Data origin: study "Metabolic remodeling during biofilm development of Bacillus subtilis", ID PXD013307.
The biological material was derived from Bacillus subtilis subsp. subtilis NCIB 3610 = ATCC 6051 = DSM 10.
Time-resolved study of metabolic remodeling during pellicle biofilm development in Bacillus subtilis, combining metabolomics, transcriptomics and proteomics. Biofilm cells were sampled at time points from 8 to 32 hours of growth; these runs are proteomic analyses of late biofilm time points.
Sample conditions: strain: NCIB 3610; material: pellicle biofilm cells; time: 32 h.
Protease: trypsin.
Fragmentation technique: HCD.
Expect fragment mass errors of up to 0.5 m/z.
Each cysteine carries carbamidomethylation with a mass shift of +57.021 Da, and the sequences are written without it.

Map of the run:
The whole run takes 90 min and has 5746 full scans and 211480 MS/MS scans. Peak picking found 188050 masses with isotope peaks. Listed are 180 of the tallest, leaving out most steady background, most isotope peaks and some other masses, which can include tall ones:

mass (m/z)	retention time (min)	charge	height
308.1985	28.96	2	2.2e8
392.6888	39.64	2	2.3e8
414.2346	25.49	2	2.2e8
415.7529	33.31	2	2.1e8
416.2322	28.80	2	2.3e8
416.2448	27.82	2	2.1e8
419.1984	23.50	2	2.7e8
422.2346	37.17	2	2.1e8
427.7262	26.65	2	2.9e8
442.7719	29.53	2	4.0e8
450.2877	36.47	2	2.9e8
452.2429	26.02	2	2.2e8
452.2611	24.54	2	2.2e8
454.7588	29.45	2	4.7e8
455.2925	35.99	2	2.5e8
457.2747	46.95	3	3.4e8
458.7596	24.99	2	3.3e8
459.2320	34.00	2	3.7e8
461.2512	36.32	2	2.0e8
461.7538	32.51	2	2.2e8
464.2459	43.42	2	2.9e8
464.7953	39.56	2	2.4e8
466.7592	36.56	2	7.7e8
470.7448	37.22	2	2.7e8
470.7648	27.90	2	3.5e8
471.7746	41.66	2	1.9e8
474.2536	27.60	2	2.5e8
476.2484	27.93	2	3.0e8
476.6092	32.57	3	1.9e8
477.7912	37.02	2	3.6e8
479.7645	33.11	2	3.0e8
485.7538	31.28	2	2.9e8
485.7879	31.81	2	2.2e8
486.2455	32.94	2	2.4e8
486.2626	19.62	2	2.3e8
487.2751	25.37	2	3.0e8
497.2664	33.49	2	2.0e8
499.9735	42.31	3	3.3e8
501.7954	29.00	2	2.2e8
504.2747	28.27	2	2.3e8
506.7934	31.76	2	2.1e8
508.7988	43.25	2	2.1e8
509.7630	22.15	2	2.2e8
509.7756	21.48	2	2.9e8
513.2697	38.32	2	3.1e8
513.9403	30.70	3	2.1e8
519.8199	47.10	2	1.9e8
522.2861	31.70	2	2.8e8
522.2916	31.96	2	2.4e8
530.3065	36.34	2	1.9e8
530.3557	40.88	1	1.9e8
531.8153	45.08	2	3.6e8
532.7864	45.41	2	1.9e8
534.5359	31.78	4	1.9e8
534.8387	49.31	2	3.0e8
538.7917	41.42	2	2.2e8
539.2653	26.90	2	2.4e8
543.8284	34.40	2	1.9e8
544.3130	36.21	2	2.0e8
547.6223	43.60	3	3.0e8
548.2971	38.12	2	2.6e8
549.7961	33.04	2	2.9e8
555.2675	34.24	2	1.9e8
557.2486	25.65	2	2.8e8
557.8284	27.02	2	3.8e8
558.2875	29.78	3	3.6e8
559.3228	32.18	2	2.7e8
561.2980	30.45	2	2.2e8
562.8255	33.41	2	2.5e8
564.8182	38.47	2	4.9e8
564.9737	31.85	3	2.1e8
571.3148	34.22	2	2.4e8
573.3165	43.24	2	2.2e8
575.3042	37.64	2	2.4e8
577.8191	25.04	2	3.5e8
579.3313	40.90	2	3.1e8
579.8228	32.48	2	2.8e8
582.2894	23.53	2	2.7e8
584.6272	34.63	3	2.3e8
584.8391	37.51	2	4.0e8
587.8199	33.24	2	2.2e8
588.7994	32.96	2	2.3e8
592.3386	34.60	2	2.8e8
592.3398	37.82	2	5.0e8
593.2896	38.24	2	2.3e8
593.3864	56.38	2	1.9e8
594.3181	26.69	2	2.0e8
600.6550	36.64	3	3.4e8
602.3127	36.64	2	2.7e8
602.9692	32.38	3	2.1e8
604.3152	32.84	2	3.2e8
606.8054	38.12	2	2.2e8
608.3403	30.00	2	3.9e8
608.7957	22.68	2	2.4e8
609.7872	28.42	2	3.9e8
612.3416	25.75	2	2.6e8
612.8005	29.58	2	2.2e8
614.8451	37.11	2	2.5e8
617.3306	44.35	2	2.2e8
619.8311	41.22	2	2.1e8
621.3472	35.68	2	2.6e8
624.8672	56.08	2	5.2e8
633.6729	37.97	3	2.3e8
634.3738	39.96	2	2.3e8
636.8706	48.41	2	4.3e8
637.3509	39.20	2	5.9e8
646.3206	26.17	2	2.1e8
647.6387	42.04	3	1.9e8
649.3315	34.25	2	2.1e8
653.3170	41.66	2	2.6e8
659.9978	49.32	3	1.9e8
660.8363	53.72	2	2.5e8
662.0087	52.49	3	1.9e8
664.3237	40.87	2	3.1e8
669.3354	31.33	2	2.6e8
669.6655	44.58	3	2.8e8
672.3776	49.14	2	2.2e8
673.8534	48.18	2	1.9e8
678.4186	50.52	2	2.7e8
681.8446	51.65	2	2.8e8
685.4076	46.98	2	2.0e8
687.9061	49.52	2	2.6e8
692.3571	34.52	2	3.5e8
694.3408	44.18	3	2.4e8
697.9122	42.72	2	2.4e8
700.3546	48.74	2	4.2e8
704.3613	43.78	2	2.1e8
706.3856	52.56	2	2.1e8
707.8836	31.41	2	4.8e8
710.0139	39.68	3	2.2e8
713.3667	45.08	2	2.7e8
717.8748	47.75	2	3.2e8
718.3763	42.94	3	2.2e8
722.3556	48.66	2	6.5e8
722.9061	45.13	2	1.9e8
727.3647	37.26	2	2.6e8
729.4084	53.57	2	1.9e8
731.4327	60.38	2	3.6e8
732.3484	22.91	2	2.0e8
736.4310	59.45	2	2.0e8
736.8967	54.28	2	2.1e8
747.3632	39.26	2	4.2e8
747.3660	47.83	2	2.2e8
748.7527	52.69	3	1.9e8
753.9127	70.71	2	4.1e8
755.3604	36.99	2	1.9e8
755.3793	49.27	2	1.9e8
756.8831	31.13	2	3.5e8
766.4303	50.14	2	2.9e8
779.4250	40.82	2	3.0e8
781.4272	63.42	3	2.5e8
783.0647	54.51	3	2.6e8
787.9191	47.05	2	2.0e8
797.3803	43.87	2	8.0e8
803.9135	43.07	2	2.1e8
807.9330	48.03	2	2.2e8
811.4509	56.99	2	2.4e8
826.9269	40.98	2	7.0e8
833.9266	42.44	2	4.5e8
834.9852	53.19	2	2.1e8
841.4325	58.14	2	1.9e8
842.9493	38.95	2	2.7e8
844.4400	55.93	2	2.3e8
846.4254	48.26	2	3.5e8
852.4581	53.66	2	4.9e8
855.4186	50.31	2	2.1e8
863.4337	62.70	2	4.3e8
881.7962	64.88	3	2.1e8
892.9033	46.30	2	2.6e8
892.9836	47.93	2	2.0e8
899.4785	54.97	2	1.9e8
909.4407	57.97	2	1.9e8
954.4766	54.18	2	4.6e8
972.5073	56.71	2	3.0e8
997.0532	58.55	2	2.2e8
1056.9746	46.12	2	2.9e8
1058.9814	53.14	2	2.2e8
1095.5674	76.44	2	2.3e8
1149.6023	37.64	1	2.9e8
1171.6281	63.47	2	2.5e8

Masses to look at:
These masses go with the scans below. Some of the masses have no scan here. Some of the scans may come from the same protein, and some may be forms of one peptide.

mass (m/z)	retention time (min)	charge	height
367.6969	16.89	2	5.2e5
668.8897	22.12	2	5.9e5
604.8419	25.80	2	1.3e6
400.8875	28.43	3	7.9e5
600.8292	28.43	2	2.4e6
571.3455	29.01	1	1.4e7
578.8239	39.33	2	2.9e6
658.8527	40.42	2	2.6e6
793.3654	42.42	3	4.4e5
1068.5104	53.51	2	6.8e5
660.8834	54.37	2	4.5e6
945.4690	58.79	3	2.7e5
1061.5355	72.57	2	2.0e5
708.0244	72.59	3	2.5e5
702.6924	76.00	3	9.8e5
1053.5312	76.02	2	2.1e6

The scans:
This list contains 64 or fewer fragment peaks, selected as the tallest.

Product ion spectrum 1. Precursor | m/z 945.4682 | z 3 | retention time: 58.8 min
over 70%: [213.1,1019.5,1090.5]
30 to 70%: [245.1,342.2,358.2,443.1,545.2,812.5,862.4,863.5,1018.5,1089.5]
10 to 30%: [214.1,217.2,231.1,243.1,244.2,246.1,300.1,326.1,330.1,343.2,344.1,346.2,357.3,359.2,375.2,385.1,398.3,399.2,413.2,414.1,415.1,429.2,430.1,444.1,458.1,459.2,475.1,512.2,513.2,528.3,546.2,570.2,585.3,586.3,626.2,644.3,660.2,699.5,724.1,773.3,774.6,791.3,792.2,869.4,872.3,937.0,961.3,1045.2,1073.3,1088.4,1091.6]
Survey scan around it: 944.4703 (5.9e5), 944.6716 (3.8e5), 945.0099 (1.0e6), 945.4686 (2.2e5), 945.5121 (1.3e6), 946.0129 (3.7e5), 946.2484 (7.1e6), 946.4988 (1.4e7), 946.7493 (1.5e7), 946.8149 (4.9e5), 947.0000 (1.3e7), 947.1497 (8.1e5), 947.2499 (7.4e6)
Labelled peaks:
m/z 344.1: b(3)
m/z 1088.4: y(19) 2+
m/z 585.3: y(5)-H2O
m/z 326.1: b(3)-H2O
m/z 872.3: y(15) 2+ or y(7)
Best match: ITEEWSGQCEIFPLDVGRLEDIAR selected as M+1
Est. probability: 15%
Other possibilities: ITEEWSGQCELFPLDVGRLEDIAR selected as M+1 - 15%
The I/L forms fit the peaks equally well.

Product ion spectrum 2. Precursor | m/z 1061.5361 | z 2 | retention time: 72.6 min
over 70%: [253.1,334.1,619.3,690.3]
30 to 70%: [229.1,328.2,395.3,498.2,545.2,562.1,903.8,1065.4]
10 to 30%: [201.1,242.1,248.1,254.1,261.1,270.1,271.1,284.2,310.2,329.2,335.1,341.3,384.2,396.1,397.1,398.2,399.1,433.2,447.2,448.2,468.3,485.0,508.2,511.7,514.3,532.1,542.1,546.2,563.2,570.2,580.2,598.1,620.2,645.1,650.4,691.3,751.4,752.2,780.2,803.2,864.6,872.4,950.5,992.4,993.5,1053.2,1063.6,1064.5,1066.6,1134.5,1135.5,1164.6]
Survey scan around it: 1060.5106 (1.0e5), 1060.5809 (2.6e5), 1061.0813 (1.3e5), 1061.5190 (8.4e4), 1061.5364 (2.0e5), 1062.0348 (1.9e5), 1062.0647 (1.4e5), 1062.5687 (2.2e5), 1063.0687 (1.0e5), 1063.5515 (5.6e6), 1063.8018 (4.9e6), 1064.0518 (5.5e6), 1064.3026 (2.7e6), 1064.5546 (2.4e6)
Labelled peaks:
m/z 334.1: b(2)
m/z 395.3: y(3)
m/z 562.1: b(4)
m/z 447.2: b(3)
m/z 508.2: y(4)
m/z 1134.5: y(11)
m/z 248.1: y(2)
m/z 992.4: y(9)
m/z 650.4: y(6)
m/z 864.6: y(8)
m/z 751.4: y(7)
m/z 1063.6: y(10)
m/z 993.5: y(9) 13C
Best match: WM[Oxidation]LDPDDVAAQITAAIFTK
Est. probability: 99%

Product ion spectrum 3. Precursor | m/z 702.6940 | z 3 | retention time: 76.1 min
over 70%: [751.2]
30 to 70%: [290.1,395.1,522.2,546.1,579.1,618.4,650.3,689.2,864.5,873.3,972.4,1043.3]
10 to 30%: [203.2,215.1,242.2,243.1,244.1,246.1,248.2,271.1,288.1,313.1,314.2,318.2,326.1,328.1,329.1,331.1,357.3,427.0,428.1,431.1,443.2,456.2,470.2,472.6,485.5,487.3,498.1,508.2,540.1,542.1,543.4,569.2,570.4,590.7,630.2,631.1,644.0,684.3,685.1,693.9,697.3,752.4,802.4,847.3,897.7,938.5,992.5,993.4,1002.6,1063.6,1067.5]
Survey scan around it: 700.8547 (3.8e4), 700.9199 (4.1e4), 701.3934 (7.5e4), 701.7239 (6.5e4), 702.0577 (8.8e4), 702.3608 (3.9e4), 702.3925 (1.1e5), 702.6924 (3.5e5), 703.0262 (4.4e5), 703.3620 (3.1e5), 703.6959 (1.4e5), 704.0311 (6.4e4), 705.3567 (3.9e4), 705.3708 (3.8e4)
Relative to scan 2, the neutral mass is about 16.00 Da lighter. Recurring here: scan 2's y(2), y(3), y(4), y(6), y(7), y(8), y(9) and y(10). Shifted by that mass: that scan's b(3) to 431.1, b(4) to 546.1.
Labelled peaks:
m/z 751.2: y(7)
m/z 864.5: y(8)
m/z 650.3: y(6)
m/z 873.3: b(7)
m/z 522.2: b(9) 2+
m/z 395.1: y(3)
m/z 579.1: y(5)
m/z 1043.3: b(9)
m/z 546.1: b(4)
m/z 290.1: a(2) or y(5) 2+
m/z 972.4: b(8)
m/z 992.5: y(9)
m/z 752.4: y(7) 13C
m/z 1063.6: y(10)
m/z 248.2: y(2)
m/z 508.2: y(4)
m/z 431.1: b(3)
m/z 993.4: y(9) 13C
Best match: WMLDPDDVAAQITAAIFTK
Est. probability: 99%

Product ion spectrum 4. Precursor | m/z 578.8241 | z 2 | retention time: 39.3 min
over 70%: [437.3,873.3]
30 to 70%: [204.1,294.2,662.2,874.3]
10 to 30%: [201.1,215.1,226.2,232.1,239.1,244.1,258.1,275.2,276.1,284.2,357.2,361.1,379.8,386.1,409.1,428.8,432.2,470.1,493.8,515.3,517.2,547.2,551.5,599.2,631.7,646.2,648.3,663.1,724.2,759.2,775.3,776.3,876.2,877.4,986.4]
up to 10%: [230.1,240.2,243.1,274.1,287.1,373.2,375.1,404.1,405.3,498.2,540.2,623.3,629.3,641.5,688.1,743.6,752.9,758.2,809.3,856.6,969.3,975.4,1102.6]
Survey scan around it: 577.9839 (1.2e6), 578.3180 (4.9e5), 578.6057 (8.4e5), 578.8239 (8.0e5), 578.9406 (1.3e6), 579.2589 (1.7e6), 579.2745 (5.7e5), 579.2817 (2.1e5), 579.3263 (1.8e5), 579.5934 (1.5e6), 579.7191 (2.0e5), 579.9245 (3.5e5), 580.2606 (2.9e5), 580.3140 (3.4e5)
Labelled peaks:
m/z 437.3: y(7) 2+
m/z 873.3: y(7)
m/z 874.3: y(7) 13C
m/z 493.8: y(8) 2+
m/z 648.3: y(5)
m/z 776.3: y(6)
m/z 759.2: y(6)-NH3
m/z 517.2: y(4)
m/z 275.2: y(2)
m/z 986.4: y(8)
m/z 386.1: y(3)-H2O
m/z 284.2: b(3)
m/z 404.1: y(3)
m/z 623.3: b(6)-NH3
Best match: AVLPQMLEQK
Est. probability: 99%

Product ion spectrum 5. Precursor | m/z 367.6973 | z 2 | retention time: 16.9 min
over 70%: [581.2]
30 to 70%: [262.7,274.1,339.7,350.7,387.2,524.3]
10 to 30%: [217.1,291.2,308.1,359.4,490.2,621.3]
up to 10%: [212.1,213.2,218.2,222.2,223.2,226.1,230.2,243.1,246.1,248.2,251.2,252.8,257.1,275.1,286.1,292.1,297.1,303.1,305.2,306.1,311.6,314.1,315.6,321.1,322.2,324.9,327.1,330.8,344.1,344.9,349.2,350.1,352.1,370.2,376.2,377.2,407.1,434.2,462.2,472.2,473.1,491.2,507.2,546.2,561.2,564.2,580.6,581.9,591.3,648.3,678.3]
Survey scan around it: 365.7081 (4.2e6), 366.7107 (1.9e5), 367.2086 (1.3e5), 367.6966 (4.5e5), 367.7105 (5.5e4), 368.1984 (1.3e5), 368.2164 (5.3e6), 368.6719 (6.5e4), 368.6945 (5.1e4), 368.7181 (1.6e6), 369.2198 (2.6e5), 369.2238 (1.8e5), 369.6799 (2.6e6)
Labelled peaks:
m/z 621.3: y(6)
m/z 490.2: y(5)
m/z 217.1: a(2)
m/z 305.2: y(3)
m/z 248.2: y(2)
m/z 491.2: y(5) 13C
m/z 376.2: y(4)
m/z 472.2: y(5)-H2O
Best match: LMNAGTK
Est. probability: 90%

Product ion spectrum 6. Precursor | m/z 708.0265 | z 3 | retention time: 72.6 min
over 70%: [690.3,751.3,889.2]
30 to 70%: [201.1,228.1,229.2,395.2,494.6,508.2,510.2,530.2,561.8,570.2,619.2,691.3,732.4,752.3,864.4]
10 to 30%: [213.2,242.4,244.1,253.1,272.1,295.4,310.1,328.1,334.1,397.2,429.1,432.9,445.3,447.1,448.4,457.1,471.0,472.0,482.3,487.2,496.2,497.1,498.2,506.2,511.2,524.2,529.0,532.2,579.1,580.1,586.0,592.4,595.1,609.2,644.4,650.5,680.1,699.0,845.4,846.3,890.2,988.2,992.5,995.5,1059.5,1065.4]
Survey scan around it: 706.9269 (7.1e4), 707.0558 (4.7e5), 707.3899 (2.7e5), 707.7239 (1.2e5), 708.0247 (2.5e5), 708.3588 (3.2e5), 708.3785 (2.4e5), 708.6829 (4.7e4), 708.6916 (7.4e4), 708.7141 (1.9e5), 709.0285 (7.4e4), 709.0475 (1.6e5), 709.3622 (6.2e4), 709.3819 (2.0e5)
Same neutral mass as scan 2, at another charge and at about the same time. Shared peaks include scan 2's b(2), b(3), y(3), y(4), y(6), y(7), y(8) and y(9).
Labelled peaks:
m/z 889.2: b(7)
m/z 751.3: y(7)
m/z 530.2: b(9) 2+
m/z 864.4: y(8)
m/z 508.2: y(4)
m/z 395.2: y(3)
m/z 732.4: y(14) 2+
m/z 752.3: y(7) 13C
m/z 334.1: b(2)
m/z 988.2: b(8) or b(18) 2+
m/z 650.5: y(6)
m/z 447.1: b(3)
m/z 429.1: b(3)-H2O
m/z 890.2: b(7) 13C
m/z 579.1: y(5)
m/z 532.2: y(10) 2+
m/z 992.5: y(9)
m/z 432.9: y(8) 2+
m/z 1059.5: b(9)
Best match: WM[Oxidation]LDPDDVAAQITAAIFTK
Est. probability: 99%

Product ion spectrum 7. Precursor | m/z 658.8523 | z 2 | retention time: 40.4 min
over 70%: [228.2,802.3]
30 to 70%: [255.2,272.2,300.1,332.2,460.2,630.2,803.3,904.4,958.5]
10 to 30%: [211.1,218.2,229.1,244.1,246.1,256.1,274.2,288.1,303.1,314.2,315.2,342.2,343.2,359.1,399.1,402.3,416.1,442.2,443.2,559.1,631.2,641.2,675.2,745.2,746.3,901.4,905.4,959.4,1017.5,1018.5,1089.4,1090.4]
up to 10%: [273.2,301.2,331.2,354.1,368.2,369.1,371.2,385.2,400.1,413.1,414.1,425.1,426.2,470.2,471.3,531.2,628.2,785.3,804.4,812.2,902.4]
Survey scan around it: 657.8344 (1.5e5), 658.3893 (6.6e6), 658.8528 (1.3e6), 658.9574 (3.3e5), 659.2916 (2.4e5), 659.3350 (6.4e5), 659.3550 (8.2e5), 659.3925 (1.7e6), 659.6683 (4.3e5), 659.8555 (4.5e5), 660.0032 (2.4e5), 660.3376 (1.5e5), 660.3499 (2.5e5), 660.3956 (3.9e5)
Labelled peaks:
m/z 300.1: b(2)
m/z 803.3: y(9)
m/z 904.4: y(10)
m/z 272.2: a(2)
m/z 1017.5: y(11)
m/z 905.4: y(10) 13C
m/z 402.3: y(9) 2+
m/z 1018.5: y(11) 13C
m/z 675.2: y(7)
m/z 413.1: b(3)
m/z 804.4: y(9) 13C
m/z 785.3: y(9)-H2O
m/z 385.2: a(3)
m/z 531.2: y(5)
Best match: IWITGASGGLGER
Est. probability: 99%

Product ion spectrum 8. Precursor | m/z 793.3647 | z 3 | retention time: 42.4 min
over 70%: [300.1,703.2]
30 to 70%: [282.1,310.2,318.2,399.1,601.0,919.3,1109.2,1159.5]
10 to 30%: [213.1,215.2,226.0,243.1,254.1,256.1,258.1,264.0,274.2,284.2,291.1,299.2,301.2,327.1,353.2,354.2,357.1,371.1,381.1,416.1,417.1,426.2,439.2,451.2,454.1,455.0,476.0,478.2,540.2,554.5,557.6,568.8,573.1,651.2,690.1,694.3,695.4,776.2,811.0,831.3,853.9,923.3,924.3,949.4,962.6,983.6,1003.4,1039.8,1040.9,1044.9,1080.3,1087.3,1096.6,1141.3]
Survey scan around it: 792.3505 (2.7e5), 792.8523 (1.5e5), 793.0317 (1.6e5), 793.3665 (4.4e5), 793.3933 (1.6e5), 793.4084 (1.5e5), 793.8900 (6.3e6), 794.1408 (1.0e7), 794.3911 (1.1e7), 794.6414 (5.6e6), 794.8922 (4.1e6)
Labelled peaks: none
Best match: no peptide assigned

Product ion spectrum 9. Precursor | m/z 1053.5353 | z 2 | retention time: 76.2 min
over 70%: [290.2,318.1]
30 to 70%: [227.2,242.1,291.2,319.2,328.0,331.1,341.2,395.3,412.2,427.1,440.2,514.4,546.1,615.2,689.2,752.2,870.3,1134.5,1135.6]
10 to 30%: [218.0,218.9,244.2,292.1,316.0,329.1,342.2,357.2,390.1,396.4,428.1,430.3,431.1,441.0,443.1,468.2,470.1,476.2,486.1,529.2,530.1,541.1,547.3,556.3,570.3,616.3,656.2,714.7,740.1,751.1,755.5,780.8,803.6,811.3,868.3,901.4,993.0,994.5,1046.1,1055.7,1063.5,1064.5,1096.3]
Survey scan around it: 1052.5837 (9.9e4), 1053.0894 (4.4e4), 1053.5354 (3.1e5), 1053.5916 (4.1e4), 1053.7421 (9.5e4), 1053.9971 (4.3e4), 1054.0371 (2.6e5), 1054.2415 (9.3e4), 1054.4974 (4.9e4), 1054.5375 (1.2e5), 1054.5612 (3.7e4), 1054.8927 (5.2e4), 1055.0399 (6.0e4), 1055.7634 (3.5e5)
The same neutral mass as scan 3, in a different charge state and at about the same time. Recurring here: scan 3's b(4), y(3) and y(10).
Labelled peaks:
m/z 318.1: b(2)
m/z 290.2: a(2)
m/z 1134.5: y(11)
m/z 546.1: b(4)
m/z 395.3: y(3)
m/z 1096.3: b(10)-H2O
m/z 1063.5: y(10)
m/z 740.1: b(6)-H2O
Best match: WMLDPDDVAAQITAAIFTK
Est. probability: 90%

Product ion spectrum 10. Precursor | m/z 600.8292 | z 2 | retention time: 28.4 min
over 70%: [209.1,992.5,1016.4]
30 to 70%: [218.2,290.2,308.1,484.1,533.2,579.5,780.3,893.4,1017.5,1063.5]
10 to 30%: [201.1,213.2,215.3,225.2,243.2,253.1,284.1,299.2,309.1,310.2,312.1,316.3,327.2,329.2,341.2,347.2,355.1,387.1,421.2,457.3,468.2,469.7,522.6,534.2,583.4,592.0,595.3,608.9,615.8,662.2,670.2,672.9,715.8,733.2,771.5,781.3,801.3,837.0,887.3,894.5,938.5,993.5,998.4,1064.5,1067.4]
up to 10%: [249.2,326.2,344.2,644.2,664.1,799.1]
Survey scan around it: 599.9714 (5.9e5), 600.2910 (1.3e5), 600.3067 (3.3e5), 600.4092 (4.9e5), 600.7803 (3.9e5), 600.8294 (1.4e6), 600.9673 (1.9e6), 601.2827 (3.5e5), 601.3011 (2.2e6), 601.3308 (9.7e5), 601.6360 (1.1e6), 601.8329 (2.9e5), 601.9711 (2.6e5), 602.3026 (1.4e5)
Labelled peaks:
m/z 209.1: b(2)
m/z 992.5: y(9)
m/z 780.3: y(7)
m/z 893.4: y(8)
m/z 1063.5: y(10)
m/z 308.1: b(3)
m/z 993.5: y(9) 13C
m/z 592.0: p-H2O 2+
m/z 894.5: y(8) 13C
m/z 1064.5: y(10) 13C
m/z 781.3: y(7) 13C
m/z 421.2: b(4)
m/z 341.2: y(3)-H2O
Best match: HAVLGYSNALR
Est. probability: 99%

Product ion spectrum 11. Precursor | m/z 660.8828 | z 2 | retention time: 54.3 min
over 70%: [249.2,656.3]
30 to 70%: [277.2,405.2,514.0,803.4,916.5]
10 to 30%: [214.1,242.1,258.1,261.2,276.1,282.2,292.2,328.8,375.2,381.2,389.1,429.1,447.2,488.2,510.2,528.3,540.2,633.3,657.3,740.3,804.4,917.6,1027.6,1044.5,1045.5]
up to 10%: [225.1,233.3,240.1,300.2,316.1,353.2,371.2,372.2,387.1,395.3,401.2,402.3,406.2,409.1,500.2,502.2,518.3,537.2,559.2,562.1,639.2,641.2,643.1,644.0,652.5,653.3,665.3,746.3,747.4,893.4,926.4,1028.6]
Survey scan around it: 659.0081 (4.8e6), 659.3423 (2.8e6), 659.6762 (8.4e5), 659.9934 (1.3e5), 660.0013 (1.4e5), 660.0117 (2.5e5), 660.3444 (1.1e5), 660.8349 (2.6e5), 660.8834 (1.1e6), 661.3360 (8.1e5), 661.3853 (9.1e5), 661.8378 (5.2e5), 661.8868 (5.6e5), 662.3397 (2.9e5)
Labelled peaks:
m/z 656.3: y(6)
m/z 249.2: a(2)
m/z 803.4: y(7)
m/z 405.2: b(3)
m/z 916.5: y(8)
m/z 277.2: b(2)
m/z 657.3: y(6) 13C
m/z 1044.5: y(9)
m/z 328.8: y(6) 2+
m/z 1027.6: b(9)-H2O or y(9)-NH3
m/z 804.4: y(7) 13C
m/z 917.6: y(8) 13C
m/z 375.2: y(3)
m/z 488.2: y(4)
m/z 276.1: y(2)
m/z 258.1: y(2)-H2O
m/z 387.1: b(3)-H2O
m/z 518.3: b(4)
m/z 639.2: y(6)-NH3
m/z 559.2: y(5)
m/z 406.2: b(3) 13C
m/z 500.2: b(4)-H2O
m/z 665.3: b(5)
Best match: LYQLFPALVEK
Est. probability: 99%

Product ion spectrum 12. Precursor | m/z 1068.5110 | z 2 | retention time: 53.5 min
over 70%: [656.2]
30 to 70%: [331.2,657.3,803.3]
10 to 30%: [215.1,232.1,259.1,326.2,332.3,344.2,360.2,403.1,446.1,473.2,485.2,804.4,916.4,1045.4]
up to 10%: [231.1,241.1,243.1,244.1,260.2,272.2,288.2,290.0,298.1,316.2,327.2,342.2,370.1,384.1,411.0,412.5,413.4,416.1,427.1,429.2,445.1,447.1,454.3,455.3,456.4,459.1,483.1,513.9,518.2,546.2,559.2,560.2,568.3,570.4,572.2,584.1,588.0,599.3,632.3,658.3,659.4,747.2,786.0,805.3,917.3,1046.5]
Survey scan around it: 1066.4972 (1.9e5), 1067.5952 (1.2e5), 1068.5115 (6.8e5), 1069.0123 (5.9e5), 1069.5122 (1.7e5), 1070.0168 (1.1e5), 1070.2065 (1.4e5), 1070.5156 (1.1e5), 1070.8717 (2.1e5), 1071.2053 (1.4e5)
Labelled peaks:
m/z 656.2: y(6)
m/z 331.2: y(3)
m/z 657.3: y(6) 13C
m/z 803.3: y(7) or b(7)
m/z 232.1: y(2)
m/z 215.1: b(2)
m/z 326.2: b(3)-H2O
m/z 916.4: y(8)
m/z 446.1: y(4)
m/z 473.2: b(4)
m/z 1045.4: y(9)
m/z 344.2: b(3)
m/z 559.2: y(5)
m/z 659.4: b(5)
m/z 445.1: a(4)
m/z 447.1: y(4) 13C
m/z 316.2: a(3)
m/z 917.3: y(8) 13C
m/z 455.3: b(4)-H2O
m/z 429.2: y(4)-NH3
Best match: ITEEWSGQCEIFPLDVGR
Est. probability: 50%
Other possibilities: ITEEWSGQCELFPLDVGR - 50%
The I/L forms fit the peaks equally well.

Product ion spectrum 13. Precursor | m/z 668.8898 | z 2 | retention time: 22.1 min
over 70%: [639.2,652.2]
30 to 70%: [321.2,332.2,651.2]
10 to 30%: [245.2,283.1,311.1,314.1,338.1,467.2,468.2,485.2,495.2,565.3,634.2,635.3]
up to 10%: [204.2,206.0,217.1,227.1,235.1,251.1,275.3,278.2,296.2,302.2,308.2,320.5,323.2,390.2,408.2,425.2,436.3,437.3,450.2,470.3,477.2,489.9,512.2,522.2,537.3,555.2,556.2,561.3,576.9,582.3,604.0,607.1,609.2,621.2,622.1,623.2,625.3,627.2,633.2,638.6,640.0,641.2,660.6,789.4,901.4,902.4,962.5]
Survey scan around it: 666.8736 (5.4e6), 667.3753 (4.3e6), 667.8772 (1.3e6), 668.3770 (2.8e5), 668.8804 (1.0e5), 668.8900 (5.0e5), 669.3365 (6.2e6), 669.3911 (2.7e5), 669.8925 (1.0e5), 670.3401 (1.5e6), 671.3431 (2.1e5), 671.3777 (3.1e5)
Labelled peaks:
m/z 332.2: b(6) 2+
m/z 338.1: y(7) 2+
m/z 408.2: a(4)
m/z 204.2: y(2)
m/z 436.3: b(4)
m/z 275.3: y(3)
m/z 323.2: b(3)
m/z 901.4: y(9)
m/z 561.3: y(6)
Best match: KGHIINIASQAGK
Est. probability: 90%

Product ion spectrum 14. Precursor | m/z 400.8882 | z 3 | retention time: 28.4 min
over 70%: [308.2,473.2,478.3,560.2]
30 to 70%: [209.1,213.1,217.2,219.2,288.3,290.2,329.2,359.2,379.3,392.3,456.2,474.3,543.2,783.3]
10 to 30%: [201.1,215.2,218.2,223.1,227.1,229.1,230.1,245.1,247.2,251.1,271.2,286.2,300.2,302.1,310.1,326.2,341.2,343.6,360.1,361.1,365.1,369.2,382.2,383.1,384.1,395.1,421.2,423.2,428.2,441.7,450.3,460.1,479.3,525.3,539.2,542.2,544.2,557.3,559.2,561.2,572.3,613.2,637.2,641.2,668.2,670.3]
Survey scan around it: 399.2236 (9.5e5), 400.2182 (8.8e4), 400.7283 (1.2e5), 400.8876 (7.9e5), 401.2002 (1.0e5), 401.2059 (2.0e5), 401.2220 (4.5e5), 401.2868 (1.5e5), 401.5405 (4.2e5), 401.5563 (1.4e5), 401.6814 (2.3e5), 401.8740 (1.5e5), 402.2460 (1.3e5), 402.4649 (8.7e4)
The same neutral mass as scan 10, at another charge and at about the same time. The peaks in common include that scan's b(2), b(3) and b(4).
Labelled peaks:
m/z 478.3: b(5)
m/z 560.2: y(5)
m/z 473.2: y(4)
m/z 308.2: b(3)
m/z 209.1: b(2)
m/z 359.2: y(3)
m/z 288.3: y(2)
m/z 290.2: b(3)-H2O
m/z 641.2: b(6)
m/z 561.2: y(5) 13C
m/z 479.3: b(5) 13C
m/z 395.1: p-H2O 3+
m/z 341.2: y(3)-H2O
m/z 421.2: b(4)
m/z 360.1: y(3) 13C
Best match: HAVLGYSNALR
Est. probability: 99%

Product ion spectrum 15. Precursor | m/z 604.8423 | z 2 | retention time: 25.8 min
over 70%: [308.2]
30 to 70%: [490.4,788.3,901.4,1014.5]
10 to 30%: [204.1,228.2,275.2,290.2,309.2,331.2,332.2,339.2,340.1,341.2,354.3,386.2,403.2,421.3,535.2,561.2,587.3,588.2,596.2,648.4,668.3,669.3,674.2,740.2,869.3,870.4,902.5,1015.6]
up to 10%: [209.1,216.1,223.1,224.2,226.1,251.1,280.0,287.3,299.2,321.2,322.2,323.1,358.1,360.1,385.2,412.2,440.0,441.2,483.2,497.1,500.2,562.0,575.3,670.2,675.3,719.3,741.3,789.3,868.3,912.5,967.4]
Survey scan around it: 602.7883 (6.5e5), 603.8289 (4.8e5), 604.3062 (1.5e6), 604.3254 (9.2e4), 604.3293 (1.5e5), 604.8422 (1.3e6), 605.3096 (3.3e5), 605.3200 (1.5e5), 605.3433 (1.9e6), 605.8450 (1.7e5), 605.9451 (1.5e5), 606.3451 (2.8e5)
Against scan 13, the neutral mass is about 128.10 Da lighter. Shared peaks include scan 13's y(2), y(3), y(6) and y(9). Moved by the same mass: that scan's b(4) to 308.2 (b(3) here).
Labelled peaks:
m/z 308.2: b(3)
m/z 901.4: y(9)
m/z 1014.5: y(10)
m/z 788.3: y(8)
m/z 490.4: y(5)
m/z 561.2: y(6)
m/z 275.2: y(3)
m/z 204.1: y(2)
m/z 902.5: y(9) 13C
m/z 674.2: y(7)
m/z 421.3: b(4)
m/z 535.2: b(5)
m/z 290.2: b(3)-H2O
m/z 403.2: y(4) or b(4)-H2O
m/z 648.4: b(6)
m/z 1015.6: y(10) 13C
m/z 280.0: a(3)
m/z 789.3: y(8) 13C
m/z 385.2: y(4)-H2O
m/z 562.0: y(6) 13C
m/z 675.3: y(7) 13C
m/z 719.3: b(7)
Best match: GHIINIASQAGK
Est. probability: 99%

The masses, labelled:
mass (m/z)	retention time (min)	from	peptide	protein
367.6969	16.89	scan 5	LMNAGTK	yqjQ
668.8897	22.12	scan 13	KGHIINIASQAGK	yqjQ
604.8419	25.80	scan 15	GHIINIASQAGK	yqjQ
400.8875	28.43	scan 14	HAVLGYSNALR	yqjQ
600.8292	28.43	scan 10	HAVLGYSNALR	yqjQ
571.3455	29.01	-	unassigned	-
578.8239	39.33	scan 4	AVLPQMLEQK	yqjQ
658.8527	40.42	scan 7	IWITGASGGLGER	yqjQ
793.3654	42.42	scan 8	unassigned	-
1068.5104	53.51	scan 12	ITEEWSGQCEIFPLDVGR (I or L uncertain)	yqjQ
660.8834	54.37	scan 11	LYQLFPALVEK	yqjQ
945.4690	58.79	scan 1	ITEEWSGQCEIFPLDVGRLEDIAR selected as M+1 (only a guess)	yqjQ, if the peptide is right
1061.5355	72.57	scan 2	WM[Oxidation]LDPDDVAAQITAAIFTK	yqjQ
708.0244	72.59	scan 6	WM[Oxidation]LDPDDVAAQITAAIFTK	yqjQ
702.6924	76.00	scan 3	WMLDPDDVAAQITAAIFTK	yqjQ
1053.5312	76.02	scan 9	WMLDPDDVAAQITAAIFTK	yqjQ

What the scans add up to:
- Scans 2, 3, 4, 5, 6, 7, 9, 10, 11, 12, 13, 14 and 15: 9 peptides of Uncharacterized oxidoreductase YqjQ (yqjQ, P54554). These scans cover residues 9-21, 50-67, 121-143, 157-167, 206-224 and 233-250 of its 259 residues. Scan 1 may belong here too.